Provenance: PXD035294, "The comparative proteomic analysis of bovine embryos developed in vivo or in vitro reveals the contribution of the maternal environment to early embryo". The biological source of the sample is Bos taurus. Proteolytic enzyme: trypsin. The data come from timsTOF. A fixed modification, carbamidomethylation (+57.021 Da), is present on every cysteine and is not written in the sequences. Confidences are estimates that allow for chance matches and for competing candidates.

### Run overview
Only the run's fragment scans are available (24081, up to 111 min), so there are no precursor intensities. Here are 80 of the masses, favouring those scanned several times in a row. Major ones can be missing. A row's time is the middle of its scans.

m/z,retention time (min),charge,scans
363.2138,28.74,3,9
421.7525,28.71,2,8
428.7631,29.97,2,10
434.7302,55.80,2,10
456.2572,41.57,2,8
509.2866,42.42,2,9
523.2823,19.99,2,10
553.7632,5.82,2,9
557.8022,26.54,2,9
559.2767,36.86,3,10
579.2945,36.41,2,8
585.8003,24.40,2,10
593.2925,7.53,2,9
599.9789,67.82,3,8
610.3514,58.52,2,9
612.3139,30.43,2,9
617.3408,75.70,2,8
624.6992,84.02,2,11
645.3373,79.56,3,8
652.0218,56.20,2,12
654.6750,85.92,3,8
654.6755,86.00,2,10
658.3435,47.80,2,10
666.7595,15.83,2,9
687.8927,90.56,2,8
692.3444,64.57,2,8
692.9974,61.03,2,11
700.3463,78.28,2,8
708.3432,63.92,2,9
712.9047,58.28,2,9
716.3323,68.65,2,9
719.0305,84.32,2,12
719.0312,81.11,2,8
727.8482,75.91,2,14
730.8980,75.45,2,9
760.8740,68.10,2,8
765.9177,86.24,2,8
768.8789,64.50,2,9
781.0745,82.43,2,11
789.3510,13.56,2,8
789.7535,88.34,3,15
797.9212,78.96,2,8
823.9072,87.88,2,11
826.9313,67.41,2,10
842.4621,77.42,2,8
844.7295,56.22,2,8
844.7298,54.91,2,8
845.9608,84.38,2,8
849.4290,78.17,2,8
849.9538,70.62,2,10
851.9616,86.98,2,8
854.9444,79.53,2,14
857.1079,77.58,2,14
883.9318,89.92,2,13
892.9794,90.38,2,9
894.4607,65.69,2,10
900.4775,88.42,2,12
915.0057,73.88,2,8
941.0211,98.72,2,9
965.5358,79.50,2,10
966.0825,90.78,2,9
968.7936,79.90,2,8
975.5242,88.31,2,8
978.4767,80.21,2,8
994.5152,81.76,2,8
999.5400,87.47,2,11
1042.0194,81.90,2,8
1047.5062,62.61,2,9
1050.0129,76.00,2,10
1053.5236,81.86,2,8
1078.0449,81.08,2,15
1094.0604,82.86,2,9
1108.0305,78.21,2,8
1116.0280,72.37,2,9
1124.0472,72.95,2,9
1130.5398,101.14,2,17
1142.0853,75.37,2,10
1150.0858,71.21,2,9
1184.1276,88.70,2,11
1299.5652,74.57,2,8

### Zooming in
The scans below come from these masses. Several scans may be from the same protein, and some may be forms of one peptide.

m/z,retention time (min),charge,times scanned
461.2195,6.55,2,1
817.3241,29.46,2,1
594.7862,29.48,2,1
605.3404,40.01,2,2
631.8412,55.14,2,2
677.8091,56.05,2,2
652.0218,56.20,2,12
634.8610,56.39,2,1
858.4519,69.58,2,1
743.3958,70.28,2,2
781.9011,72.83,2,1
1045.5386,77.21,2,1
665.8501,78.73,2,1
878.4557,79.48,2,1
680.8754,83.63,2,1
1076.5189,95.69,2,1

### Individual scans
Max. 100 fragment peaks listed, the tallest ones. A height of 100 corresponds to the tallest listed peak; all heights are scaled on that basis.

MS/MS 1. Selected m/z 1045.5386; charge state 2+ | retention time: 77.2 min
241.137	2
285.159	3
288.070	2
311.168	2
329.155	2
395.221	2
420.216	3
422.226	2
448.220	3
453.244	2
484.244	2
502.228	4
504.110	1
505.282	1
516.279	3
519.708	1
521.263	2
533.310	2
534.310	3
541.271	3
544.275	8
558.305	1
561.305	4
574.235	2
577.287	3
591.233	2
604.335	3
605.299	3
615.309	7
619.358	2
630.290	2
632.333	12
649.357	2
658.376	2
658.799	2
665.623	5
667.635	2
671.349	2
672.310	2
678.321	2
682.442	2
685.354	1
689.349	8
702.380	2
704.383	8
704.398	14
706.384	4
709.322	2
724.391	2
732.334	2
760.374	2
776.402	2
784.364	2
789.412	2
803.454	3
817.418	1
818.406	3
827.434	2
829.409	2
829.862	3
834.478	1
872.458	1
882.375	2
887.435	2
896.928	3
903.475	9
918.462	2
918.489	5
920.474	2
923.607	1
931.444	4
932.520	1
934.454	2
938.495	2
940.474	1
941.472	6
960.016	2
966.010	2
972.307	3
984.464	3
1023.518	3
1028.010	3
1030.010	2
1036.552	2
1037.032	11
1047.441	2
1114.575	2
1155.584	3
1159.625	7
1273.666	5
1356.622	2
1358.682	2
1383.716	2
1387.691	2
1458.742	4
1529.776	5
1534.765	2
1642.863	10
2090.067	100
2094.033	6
Fragment ions: 285.159 b3, 448.220 b4, 544.275 b5-17, 561.305 b5, 615.309 b6-17, 632.333 b6, 671.349 b7-18, 689.349 b7, 704.398 y6, 803.454 y7, 817.418 b8, 903.475 y16^2, 918.489 y8, 960.016 y17^2, 1036.552 parent-18^2, 1037.032 parent-17^2, 1155.584 b11-17, 1159.625 y10, 1273.666 y11, 1383.716 y12-18, 1458.742 y13, 1529.776 y14, 1642.863 y15, 2090.067 parent
Best candidate: GNIYLAGQNIQDVSLESLR
Confidence: near certain
Source protein: Iron-sulfur clusters transporter ABCB7, mitochondrial (ABCB7, E1BPL3)

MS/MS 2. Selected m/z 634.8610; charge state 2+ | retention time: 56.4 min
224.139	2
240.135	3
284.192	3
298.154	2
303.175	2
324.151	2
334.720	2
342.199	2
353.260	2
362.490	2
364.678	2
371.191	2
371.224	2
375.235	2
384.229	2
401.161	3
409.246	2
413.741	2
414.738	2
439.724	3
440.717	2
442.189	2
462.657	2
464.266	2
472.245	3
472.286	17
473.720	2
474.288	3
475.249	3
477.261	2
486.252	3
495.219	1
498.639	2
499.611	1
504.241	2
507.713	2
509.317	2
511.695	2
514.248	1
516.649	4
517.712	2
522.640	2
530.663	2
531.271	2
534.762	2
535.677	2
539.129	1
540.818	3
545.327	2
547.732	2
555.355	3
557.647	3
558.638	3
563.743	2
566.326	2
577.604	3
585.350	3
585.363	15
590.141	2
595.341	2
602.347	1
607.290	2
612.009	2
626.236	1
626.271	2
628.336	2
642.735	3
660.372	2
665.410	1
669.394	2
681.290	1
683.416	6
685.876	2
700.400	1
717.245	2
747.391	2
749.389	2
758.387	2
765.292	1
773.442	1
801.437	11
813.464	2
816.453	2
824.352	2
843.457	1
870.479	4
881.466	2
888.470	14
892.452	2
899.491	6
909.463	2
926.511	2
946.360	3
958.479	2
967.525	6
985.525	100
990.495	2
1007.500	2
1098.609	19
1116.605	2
Fragment ions: 284.192 b3, 375.235 y3, 401.161 internal PSTD, 472.286 y4, 514.248 internal PSTDI, 585.363 y5, 700.400 y6, 801.437 y7, 870.479 y8-18, 888.470 y8, 967.525 y9-18, 985.525 y9, 1098.609 y10
Best candidate: AVIPSTDIPISR
Confidence: near certain
Source protein: Proline rich 11 (PRR11, A0AAA9TJK8)

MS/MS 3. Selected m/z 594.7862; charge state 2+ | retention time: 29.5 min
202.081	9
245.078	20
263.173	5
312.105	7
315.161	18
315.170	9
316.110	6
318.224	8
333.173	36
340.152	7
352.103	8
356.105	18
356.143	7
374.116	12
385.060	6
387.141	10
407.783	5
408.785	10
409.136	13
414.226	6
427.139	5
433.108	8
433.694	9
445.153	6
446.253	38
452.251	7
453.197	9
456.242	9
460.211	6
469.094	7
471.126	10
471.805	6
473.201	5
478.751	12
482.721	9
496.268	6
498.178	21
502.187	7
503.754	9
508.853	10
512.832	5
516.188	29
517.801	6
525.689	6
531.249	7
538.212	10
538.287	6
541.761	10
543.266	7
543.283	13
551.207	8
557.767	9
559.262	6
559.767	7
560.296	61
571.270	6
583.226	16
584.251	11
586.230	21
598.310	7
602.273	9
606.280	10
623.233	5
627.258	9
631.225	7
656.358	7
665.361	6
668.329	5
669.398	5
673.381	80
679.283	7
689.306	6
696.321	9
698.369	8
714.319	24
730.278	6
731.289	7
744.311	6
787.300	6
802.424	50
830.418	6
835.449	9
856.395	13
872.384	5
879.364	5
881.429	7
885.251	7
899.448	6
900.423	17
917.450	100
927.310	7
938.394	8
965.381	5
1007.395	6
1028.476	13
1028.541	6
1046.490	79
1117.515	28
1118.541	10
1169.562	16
Fragment ions: 315.161 y3-18, 316.110 internal AED, 333.173 y3, 356.105 internal EDE-18, 374.116 internal EDE, 387.141 b4, 445.153 internal AEDE, 446.253 y4, 498.178 b5-18, 516.188 b5, 543.266 y5-17, 559.262 y10^2, 559.767 y10^2+i, 560.296 y5, 656.358 y6-17, 673.381 y6, 802.424 y7, 856.395 b8, 899.448 y8-18, 900.423 y8-17, 917.450 y8, 1028.476 y9-18, 1046.490 y9, 1117.515 y10
Best candidate: AAEDELNIEGK
Confidence: near certain
Source protein: Mitochondrial inner membrane m-AAA protease component paraplegin (SPG7, A0AAA9SJL3)

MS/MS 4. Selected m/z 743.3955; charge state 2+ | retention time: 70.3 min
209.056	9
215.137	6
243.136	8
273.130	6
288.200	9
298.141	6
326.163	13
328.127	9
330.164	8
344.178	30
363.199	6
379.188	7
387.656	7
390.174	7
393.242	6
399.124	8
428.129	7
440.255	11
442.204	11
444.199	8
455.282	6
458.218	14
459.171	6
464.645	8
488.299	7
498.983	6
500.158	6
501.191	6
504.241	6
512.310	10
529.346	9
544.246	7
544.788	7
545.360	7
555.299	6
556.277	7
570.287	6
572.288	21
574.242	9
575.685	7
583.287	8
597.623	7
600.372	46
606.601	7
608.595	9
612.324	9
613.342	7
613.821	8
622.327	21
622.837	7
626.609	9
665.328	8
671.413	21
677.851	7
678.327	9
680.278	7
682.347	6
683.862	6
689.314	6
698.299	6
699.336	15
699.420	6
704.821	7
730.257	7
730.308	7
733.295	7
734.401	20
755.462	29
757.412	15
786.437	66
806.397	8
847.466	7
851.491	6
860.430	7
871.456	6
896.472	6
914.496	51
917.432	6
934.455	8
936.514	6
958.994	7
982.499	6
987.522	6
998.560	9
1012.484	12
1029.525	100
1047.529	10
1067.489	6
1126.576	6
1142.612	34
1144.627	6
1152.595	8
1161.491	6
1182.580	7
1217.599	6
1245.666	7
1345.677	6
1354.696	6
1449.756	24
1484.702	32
Fragment ions: 215.137 a2, 243.136 b2, 288.200 y2, 326.163 b3-18, 330.164 internal TLD, 344.178 b3, 458.218 internal TLDQ, 512.310 y4-17, 529.346 y4, 572.288 b5, 600.372 y5, 613.821 y11-17^2, 622.327 y11^2, 671.413 y6, 677.851 y12-18^2, 678.327 y12-17^2, 786.437 y7, 896.472 y8-18, 914.496 y8, 1012.484 y9-17, 1029.525 y9, 1067.489 b10-18, 1142.612 y10, 1354.696 y12-18
Best candidate: LETLDQDAAQLLR
Confidence: near certain
Source protein: Carbohydrate sulfotransferase (CHST12, A0AAA9SB62)

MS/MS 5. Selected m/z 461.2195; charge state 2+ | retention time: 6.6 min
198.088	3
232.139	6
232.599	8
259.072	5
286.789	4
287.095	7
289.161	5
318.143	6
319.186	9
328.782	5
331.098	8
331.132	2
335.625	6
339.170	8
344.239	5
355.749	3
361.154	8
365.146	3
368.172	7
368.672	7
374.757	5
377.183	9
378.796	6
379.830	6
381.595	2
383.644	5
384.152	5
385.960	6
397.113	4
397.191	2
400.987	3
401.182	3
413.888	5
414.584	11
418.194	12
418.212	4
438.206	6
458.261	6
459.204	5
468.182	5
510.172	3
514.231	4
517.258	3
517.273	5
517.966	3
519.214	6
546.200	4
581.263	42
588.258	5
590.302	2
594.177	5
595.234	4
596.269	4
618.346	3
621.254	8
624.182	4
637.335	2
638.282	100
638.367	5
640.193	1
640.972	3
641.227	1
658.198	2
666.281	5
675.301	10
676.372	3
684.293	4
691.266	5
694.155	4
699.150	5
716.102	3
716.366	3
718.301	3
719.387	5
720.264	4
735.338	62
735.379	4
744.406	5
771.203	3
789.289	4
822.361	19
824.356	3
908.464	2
Fragment ions: 232.139 y2, 318.143 internal PGY, 368.172 y7^2, 401.182 y4-17, 418.194 y4, 581.263 y5, 621.254 y6-17, 638.282 y6, 718.301 y7-17, 735.338 y7, 822.361 y8
Best candidate: VSPGYGEGR
Confidence: near certain
Source protein: Heterogeneous nuclear ribonucleoproteins A2/B1 (LOC538435, A0A3Q1NDV9)

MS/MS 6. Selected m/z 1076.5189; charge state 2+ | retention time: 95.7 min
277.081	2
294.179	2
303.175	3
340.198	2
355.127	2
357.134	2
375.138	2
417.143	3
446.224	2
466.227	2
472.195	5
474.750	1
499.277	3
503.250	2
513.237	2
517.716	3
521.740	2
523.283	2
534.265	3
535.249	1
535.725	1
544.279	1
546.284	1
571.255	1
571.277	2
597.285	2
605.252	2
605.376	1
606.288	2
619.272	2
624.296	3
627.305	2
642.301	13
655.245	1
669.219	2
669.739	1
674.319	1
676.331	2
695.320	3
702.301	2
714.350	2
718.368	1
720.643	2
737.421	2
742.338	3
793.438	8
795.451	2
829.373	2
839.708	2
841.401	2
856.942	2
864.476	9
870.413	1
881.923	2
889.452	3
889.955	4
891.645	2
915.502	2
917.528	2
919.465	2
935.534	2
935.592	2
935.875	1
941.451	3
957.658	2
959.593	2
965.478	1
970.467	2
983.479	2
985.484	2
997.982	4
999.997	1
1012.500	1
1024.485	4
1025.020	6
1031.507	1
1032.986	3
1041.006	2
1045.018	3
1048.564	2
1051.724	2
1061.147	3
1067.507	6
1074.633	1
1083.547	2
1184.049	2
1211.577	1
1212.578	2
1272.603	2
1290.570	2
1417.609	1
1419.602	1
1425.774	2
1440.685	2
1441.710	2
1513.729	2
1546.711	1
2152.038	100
Fragment ions: 294.179 y2, 357.134 b4-18, 472.195 b5, 571.277 b6, 597.285 y11-18^2, 606.288 y11^2, 624.296 b7-18, 642.301 b7, 695.320 b8-18, 793.438 y7, 864.476 y8, 889.452 y17^2, 889.955 y17^2+i, 935.534 y9, 941.451 b10, 1041.006 y20^2, 1067.507 parent-18^2, 1211.577 y11, 2152.038 parent
Best candidate: ASTDPVAADLEM[+15.9949]AAGLTDIFK
Confidence: near certain
Source protein: CCDC127 protein (CCDC127, A4FUC7)

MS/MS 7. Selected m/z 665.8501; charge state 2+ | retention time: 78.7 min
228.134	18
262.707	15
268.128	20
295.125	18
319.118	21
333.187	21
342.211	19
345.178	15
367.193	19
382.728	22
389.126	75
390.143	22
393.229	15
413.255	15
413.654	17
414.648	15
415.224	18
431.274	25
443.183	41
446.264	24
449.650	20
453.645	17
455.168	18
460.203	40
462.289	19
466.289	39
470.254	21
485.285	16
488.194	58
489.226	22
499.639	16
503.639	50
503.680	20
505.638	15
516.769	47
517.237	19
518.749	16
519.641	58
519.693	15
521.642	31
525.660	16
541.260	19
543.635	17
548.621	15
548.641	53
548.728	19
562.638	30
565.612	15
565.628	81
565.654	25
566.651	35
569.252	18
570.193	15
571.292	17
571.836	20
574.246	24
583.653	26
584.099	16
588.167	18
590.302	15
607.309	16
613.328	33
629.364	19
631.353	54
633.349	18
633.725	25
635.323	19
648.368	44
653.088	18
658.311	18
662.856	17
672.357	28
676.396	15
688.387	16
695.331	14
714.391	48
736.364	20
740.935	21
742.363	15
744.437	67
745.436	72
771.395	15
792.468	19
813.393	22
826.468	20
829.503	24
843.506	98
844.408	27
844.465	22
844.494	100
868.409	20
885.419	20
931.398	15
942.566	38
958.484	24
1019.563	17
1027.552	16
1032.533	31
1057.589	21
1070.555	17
Fragment ions: 333.187 y2, 389.126 b4, 446.264 y3, 488.194 b5, 569.252 b6-18, 631.353 y5, 744.437 y6, 826.468 y7-17, 843.506 y7, 885.419 b9, 942.566 y8, 1057.589 y9
Best candidate: DASDVVINAIWK
Confidence: near certain
Source protein: Telomere-associated protein RIF1 (RIF1, E1BCK1)

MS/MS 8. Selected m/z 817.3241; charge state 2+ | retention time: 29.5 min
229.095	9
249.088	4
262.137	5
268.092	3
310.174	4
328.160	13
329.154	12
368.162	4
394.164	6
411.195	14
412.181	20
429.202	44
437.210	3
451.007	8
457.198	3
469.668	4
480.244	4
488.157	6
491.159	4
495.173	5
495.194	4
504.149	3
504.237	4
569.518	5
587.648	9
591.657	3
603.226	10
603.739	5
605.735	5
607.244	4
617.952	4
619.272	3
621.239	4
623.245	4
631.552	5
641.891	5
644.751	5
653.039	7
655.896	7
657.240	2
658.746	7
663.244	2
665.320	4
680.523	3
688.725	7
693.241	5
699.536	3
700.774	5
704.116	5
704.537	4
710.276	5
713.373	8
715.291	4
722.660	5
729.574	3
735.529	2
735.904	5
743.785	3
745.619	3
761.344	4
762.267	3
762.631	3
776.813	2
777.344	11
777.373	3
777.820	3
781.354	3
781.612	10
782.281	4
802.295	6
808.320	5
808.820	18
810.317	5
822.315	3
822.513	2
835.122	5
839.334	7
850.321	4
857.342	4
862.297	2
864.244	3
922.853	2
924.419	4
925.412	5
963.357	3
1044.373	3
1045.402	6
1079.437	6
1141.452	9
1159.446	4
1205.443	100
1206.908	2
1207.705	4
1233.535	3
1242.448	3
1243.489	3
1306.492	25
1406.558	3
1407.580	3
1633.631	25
Fragment ions: 229.095 b2, 310.174 y2, 328.160 b3, 411.195 b4-18, 412.181 b4-17, 429.202 b4, 491.159 internal PDM[+15.9949]M, 603.226 y9^2, 644.751 y10-18^2, 715.291 y5, 808.320 parent-18^2, 808.820 parent-17^2, 1141.452 y9-64, 1205.443 y9, 1306.492 y10
Best candidate: NNVTPDM[+15.9949]MEEM[+15.9949]YK
Confidence: toss-up
Close rivals: NNVTPDMM[+15.9949]EEM[+15.9949]YK, toss-up; NNVTPDM[+15.9949]M[+15.9949]EEMYK, long shot
Too few site-determining ions to place the modification firmly.
Source protein: Large ribosomal subunit protein uL18 (RPL5, Q58DW5)

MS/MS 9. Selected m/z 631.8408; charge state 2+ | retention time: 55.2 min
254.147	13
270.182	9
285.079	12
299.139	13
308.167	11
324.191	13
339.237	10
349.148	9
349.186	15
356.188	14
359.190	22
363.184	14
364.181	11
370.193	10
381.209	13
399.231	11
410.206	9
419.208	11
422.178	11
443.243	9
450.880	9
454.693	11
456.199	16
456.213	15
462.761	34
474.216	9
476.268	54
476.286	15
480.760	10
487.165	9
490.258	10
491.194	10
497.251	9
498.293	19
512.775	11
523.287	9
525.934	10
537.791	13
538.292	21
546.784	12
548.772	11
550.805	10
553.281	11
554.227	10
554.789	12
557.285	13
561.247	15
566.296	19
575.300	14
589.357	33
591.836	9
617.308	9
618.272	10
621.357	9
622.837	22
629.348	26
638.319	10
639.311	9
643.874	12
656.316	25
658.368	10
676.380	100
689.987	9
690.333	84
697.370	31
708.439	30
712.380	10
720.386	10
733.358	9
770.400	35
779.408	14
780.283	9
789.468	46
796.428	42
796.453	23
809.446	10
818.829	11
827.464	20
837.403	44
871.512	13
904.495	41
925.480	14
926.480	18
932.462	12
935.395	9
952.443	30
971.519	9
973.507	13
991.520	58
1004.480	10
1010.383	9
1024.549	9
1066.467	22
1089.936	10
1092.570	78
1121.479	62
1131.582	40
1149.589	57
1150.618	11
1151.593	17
Fragment ions: 254.147 b3-18, 359.190 b4, 363.184 y3, 456.213 b5-18, 474.216 b5, 476.268 y4, 537.791 y10-18^2, 546.784 y10^2, 566.296 y11-18^2, 575.300 y11^2, 589.357 y5, 622.837 parent-18^2, 656.316 b7-18, 658.368 y6-18, 676.380 y6, 789.468 y7, 904.495 y8, 973.507 y9-18, 991.520 y9, 1092.570 y10, 1131.582 y11-18, 1149.589 y11
Best candidate: IGTSDISLLSEK
Confidence: near certain
Source protein: Telomere-associated protein RIF1 (RIF1, E1BCK1)

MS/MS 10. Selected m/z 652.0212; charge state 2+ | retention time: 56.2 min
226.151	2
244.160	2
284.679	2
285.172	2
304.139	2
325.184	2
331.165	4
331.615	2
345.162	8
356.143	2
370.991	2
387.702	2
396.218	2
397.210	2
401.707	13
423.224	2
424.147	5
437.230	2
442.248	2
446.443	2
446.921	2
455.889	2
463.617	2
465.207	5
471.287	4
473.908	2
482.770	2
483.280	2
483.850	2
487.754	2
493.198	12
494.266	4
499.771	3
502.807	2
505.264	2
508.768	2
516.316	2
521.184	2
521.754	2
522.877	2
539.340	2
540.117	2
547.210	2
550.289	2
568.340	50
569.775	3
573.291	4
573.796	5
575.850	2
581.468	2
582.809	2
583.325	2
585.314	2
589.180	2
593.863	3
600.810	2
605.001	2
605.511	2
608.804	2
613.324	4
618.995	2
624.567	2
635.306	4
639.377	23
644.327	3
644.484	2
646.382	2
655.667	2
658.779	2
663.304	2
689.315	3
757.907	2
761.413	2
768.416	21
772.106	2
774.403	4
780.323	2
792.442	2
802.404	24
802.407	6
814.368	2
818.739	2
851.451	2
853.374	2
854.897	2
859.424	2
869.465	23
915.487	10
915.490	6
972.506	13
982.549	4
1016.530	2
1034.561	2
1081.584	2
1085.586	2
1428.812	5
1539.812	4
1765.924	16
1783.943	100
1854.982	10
Fragment ions: none made
Best candidate: no confident match

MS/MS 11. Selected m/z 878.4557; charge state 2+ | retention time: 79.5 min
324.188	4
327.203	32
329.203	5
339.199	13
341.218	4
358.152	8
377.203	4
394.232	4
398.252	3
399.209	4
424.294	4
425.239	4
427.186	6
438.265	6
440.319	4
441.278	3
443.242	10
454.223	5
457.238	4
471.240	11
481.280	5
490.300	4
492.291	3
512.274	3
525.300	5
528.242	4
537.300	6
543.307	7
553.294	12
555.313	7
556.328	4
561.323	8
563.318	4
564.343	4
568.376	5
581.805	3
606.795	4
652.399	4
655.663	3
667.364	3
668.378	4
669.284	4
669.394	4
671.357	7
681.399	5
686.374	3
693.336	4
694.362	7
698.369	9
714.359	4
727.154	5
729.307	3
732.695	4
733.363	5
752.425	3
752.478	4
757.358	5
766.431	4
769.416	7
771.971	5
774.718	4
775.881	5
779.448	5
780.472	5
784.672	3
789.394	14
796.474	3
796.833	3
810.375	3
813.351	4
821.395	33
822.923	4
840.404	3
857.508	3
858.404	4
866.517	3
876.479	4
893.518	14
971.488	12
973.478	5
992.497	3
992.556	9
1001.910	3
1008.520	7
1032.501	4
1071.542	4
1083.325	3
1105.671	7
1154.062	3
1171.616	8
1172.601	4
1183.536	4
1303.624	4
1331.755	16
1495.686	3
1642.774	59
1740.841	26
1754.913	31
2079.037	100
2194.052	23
Fragment ions: 399.209 y3, 471.240 b4, 667.364 b6-18, 757.358 y6, 766.431 b7-18, 858.404 y7, 971.488 y8, 1754.913 parent
Best candidate: LEDLLTVLTQTESHR picked at isotope +1
Confidence: very likely
Source protein: V-type proton ATPase subunit a (ATP6V0A4, E1BGJ7)

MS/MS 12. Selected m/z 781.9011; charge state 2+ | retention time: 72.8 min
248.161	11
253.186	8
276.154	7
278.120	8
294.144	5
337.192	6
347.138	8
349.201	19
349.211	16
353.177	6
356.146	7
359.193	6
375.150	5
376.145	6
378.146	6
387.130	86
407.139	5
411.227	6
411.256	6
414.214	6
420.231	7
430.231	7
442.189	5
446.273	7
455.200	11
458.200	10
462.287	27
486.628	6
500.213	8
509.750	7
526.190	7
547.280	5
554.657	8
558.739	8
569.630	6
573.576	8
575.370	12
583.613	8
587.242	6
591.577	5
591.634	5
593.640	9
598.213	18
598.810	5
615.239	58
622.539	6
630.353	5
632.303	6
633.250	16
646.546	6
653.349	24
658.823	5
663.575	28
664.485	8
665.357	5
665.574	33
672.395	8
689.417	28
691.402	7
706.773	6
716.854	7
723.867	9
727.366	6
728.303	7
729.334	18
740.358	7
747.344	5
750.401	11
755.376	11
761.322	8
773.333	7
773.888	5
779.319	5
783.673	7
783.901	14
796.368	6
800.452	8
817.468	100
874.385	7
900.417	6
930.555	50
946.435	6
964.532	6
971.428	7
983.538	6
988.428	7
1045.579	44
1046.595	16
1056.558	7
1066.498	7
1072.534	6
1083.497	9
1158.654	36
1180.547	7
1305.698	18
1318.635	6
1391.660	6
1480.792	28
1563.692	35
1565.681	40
Fragment ions: 248.161 y2, 349.211 y3, 387.130 b3-18, 462.287 y4, 500.213 b4-18, 575.370 y5, 615.239 b5-18, 633.250 b5, 653.349 y11^2, 672.395 y6-17, 689.417 y6, 800.452 y7-17, 817.468 y7, 874.385 b7, 930.555 y8, 988.428 b8, 1045.579 y9, 1083.497 b9-18, 1158.654 y10, 1305.698 y11
Best candidate: EQM[+15.9949]IDLQNLLTTK
Confidence: near certain
Source protein: U3 small nucleolar RNA-associated protein 14 homolog A (UTP14A, Q3T0Q8)

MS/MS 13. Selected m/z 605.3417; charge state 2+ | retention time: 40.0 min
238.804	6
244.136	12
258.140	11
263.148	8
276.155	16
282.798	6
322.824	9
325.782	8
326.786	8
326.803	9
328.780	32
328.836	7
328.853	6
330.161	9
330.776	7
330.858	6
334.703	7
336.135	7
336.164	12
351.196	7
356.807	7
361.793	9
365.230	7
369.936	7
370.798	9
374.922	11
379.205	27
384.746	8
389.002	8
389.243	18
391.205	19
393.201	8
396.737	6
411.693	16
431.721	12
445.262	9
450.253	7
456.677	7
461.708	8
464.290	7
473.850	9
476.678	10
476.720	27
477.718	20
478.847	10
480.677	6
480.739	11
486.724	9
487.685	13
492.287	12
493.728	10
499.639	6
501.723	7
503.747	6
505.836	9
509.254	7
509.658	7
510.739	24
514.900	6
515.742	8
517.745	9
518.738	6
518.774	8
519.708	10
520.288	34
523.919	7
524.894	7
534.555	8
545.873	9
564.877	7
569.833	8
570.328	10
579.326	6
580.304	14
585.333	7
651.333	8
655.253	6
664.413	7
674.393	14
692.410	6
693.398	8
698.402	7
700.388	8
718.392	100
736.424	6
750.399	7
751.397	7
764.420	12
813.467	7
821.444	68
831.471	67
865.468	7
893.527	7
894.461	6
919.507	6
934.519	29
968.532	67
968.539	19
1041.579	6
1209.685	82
Fragment ions: 258.140 y2-18, 276.155 y2, 330.161 internal SLE, 379.205 b4, 389.243 y3, 492.287 b5, 520.288 y9^2, 569.833 y10^2, 579.326 b6, 674.393 b7-18, 692.410 b7, 700.388 y6-18, 718.392 y6, 813.467 y7-18, 821.444 b8, 831.471 y7, 934.519 b9, 968.539 y8
Best candidate: AVAHLSLELEK
Confidence: near certain
Source protein: CCDC127 protein (CCDC127, A4FUC7)

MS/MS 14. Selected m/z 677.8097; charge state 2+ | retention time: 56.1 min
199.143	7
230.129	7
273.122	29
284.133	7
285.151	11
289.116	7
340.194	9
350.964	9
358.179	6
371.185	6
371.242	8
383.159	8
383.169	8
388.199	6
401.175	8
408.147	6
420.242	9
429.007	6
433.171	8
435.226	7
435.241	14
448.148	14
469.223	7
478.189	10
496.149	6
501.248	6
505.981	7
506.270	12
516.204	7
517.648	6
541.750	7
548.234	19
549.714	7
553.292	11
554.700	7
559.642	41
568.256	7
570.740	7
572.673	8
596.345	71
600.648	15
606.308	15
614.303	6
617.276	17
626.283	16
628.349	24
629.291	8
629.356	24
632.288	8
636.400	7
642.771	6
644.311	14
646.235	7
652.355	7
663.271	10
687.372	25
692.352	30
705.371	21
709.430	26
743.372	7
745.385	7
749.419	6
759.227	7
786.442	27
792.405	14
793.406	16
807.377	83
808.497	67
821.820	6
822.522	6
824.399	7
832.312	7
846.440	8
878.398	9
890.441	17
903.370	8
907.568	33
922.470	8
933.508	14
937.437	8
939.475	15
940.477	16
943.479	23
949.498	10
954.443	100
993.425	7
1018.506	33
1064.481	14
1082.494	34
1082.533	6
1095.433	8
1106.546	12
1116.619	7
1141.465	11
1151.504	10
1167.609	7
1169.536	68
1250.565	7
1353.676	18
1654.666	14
Fragment ions: 273.122 b3, 383.169 b4-18, 401.175 b4, 435.241 y3, 478.189 internal SQFD, 506.270 y4, 541.750 y8^2, 548.234 b5, 628.349 y5-64, 646.235 b6-17, 663.271 b6, 692.352 y5, 807.377 y6, 832.312 b7-17, 890.441 y7-64, 903.370 b8-17, 954.443 y7, 1018.506 y8-64, 1064.481 y8-18, 1082.494 y8, 1169.536 y9
Best candidate: NASQFDWALM[+15.9949]R
Confidence: near certain
Source protein: Leucine-rich PPR motif-containing protein, mitochondrial (LRPPRC, A0AAA9SR44)
Probably mixed in: GMGGLFSVGETTAK, 2+, precursor 677.83. Ions: 420.242 y4, 606.308 y6, 705.371 y7, 792.405 y8, 939.475 y9

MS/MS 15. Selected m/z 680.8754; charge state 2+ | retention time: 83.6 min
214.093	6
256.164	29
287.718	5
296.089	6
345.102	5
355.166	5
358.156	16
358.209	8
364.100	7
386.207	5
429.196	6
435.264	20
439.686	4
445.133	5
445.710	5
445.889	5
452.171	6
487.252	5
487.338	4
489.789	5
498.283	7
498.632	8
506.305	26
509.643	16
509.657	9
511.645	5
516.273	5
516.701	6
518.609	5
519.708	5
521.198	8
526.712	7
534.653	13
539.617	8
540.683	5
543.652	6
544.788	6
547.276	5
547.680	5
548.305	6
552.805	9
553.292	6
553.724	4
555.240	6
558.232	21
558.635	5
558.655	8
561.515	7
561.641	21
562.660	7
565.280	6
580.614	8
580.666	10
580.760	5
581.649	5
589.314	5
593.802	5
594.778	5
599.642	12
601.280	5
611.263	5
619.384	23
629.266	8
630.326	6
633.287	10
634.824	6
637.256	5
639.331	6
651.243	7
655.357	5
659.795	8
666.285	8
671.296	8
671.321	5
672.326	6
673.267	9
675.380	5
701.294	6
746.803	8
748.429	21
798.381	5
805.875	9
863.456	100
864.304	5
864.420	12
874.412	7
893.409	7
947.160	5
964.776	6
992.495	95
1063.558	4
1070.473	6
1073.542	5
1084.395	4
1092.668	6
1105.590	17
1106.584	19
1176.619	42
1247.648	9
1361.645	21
Fragment ions: 256.164 b3, 358.156 internal LED, 429.196 internal ALED, 435.264 y3, 498.283 b5, 506.305 y4, 544.788 y9-17^2, 553.292 y9^2, 619.384 y5, 748.429 y6, 863.456 y7, 992.495 y8, 1073.542 b10, 1105.590 y9, 1106.584 y9+i, 1176.619 y10, 1247.648 y11
Best candidate: IAALEDELAFLR
Confidence: near certain
Source protein: Mitochondrial fission regulator 2 (MTFR2, Q58CR1)

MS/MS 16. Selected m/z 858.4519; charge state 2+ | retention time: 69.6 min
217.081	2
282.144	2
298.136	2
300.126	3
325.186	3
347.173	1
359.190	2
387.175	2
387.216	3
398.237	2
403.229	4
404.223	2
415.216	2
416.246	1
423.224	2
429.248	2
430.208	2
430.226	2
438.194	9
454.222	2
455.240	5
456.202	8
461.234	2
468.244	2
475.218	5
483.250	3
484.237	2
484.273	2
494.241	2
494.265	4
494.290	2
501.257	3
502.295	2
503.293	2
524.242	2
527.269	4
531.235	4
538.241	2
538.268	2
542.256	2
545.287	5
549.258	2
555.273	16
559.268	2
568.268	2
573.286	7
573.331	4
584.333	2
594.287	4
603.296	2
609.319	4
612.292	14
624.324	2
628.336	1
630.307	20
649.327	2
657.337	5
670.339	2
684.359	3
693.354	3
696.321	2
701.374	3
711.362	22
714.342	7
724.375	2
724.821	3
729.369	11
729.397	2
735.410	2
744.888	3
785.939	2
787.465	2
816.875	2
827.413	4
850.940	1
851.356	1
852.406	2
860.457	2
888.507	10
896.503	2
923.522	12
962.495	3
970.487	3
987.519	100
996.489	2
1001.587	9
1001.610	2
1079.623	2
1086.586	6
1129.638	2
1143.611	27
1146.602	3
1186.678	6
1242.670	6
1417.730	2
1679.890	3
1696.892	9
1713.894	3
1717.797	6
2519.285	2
Fragment ions: 282.144 b3-18, 454.222 internal PLQD, 456.202 b5-18, 475.218 internal DLM[+15.9949]V, 494.265 y8^2, 545.287 a6, 555.273 b6-18, 573.286 b6, 612.292 b7-18, 630.307 b7, 649.327 y5, 701.374 a8, 711.362 b8-18, 714.342 internal PLQDLM[+15.9949], 729.369 b8, 923.522 y8-64, 970.487 y8-17, 987.519 y8, 1086.586 y9, 1143.611 y10, 1242.670 y11
Best candidate: EVASSVGVPLQDLM[+15.9949]VR
Confidence: very likely
Source protein: Aspartyl aminopeptidase (DNPEP, Q2HJH1)

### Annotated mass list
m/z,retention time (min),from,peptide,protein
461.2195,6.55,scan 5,VSPGYGEGR,Heterogeneous nuclear ribonucleoproteins A2/B1 (A0A3Q1NDV9)
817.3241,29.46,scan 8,NNVTPDM[+15.9949]MEEM[+15.9949]YK (site uncertain),RPL5
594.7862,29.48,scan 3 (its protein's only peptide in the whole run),AAEDELNIEGK,SPG7 (rests on one peptide)
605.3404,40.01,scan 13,AVAHLSLELEK,CCDC127
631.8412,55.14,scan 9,IGTSDISLLSEK,RIF1
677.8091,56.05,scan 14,NASQFDWALM[+15.9949]R,LRPPRC
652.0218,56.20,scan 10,unknown,-
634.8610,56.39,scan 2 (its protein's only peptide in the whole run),AVIPSTDIPISR,PRR11 (rests on one peptide)
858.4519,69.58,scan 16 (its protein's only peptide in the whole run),EVASSVGVPLQDLM[+15.9949]VR,DNPEP (rests on one peptide)
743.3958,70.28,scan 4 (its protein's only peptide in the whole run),LETLDQDAAQLLR,CHST12 (rests on one peptide)
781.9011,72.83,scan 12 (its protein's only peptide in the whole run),EQM[+15.9949]IDLQNLLTTK,UTP14A (rests on one peptide)
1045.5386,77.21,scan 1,GNIYLAGQNIQDVSLESLR,ABCB7
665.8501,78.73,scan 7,DASDVVINAIWK,RIF1
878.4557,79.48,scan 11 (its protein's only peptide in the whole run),LEDLLTVLTQTESHR picked at isotope +1,ATP6V0A4 (rests on one peptide)
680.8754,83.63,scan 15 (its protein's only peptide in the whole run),IAALEDELAFLR,MTFR2 (rests on one peptide)
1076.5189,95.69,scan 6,ASTDPVAADLEM[+15.9949]AAGLTDIFK,CCDC127

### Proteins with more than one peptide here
- Scans 6 and 13: 2 peptides of CCDC127 protein (CCDC127, A4FUC7). These scans cover residues 84-94 and 192-212 of its 258 residues.
- Scans 7 and 9: 2 peptides of Telomere-associated protein RIF1 (RIF1, E1BCK1). These scans cover residues 565-576 and 1769-1780 of its 2540 residues.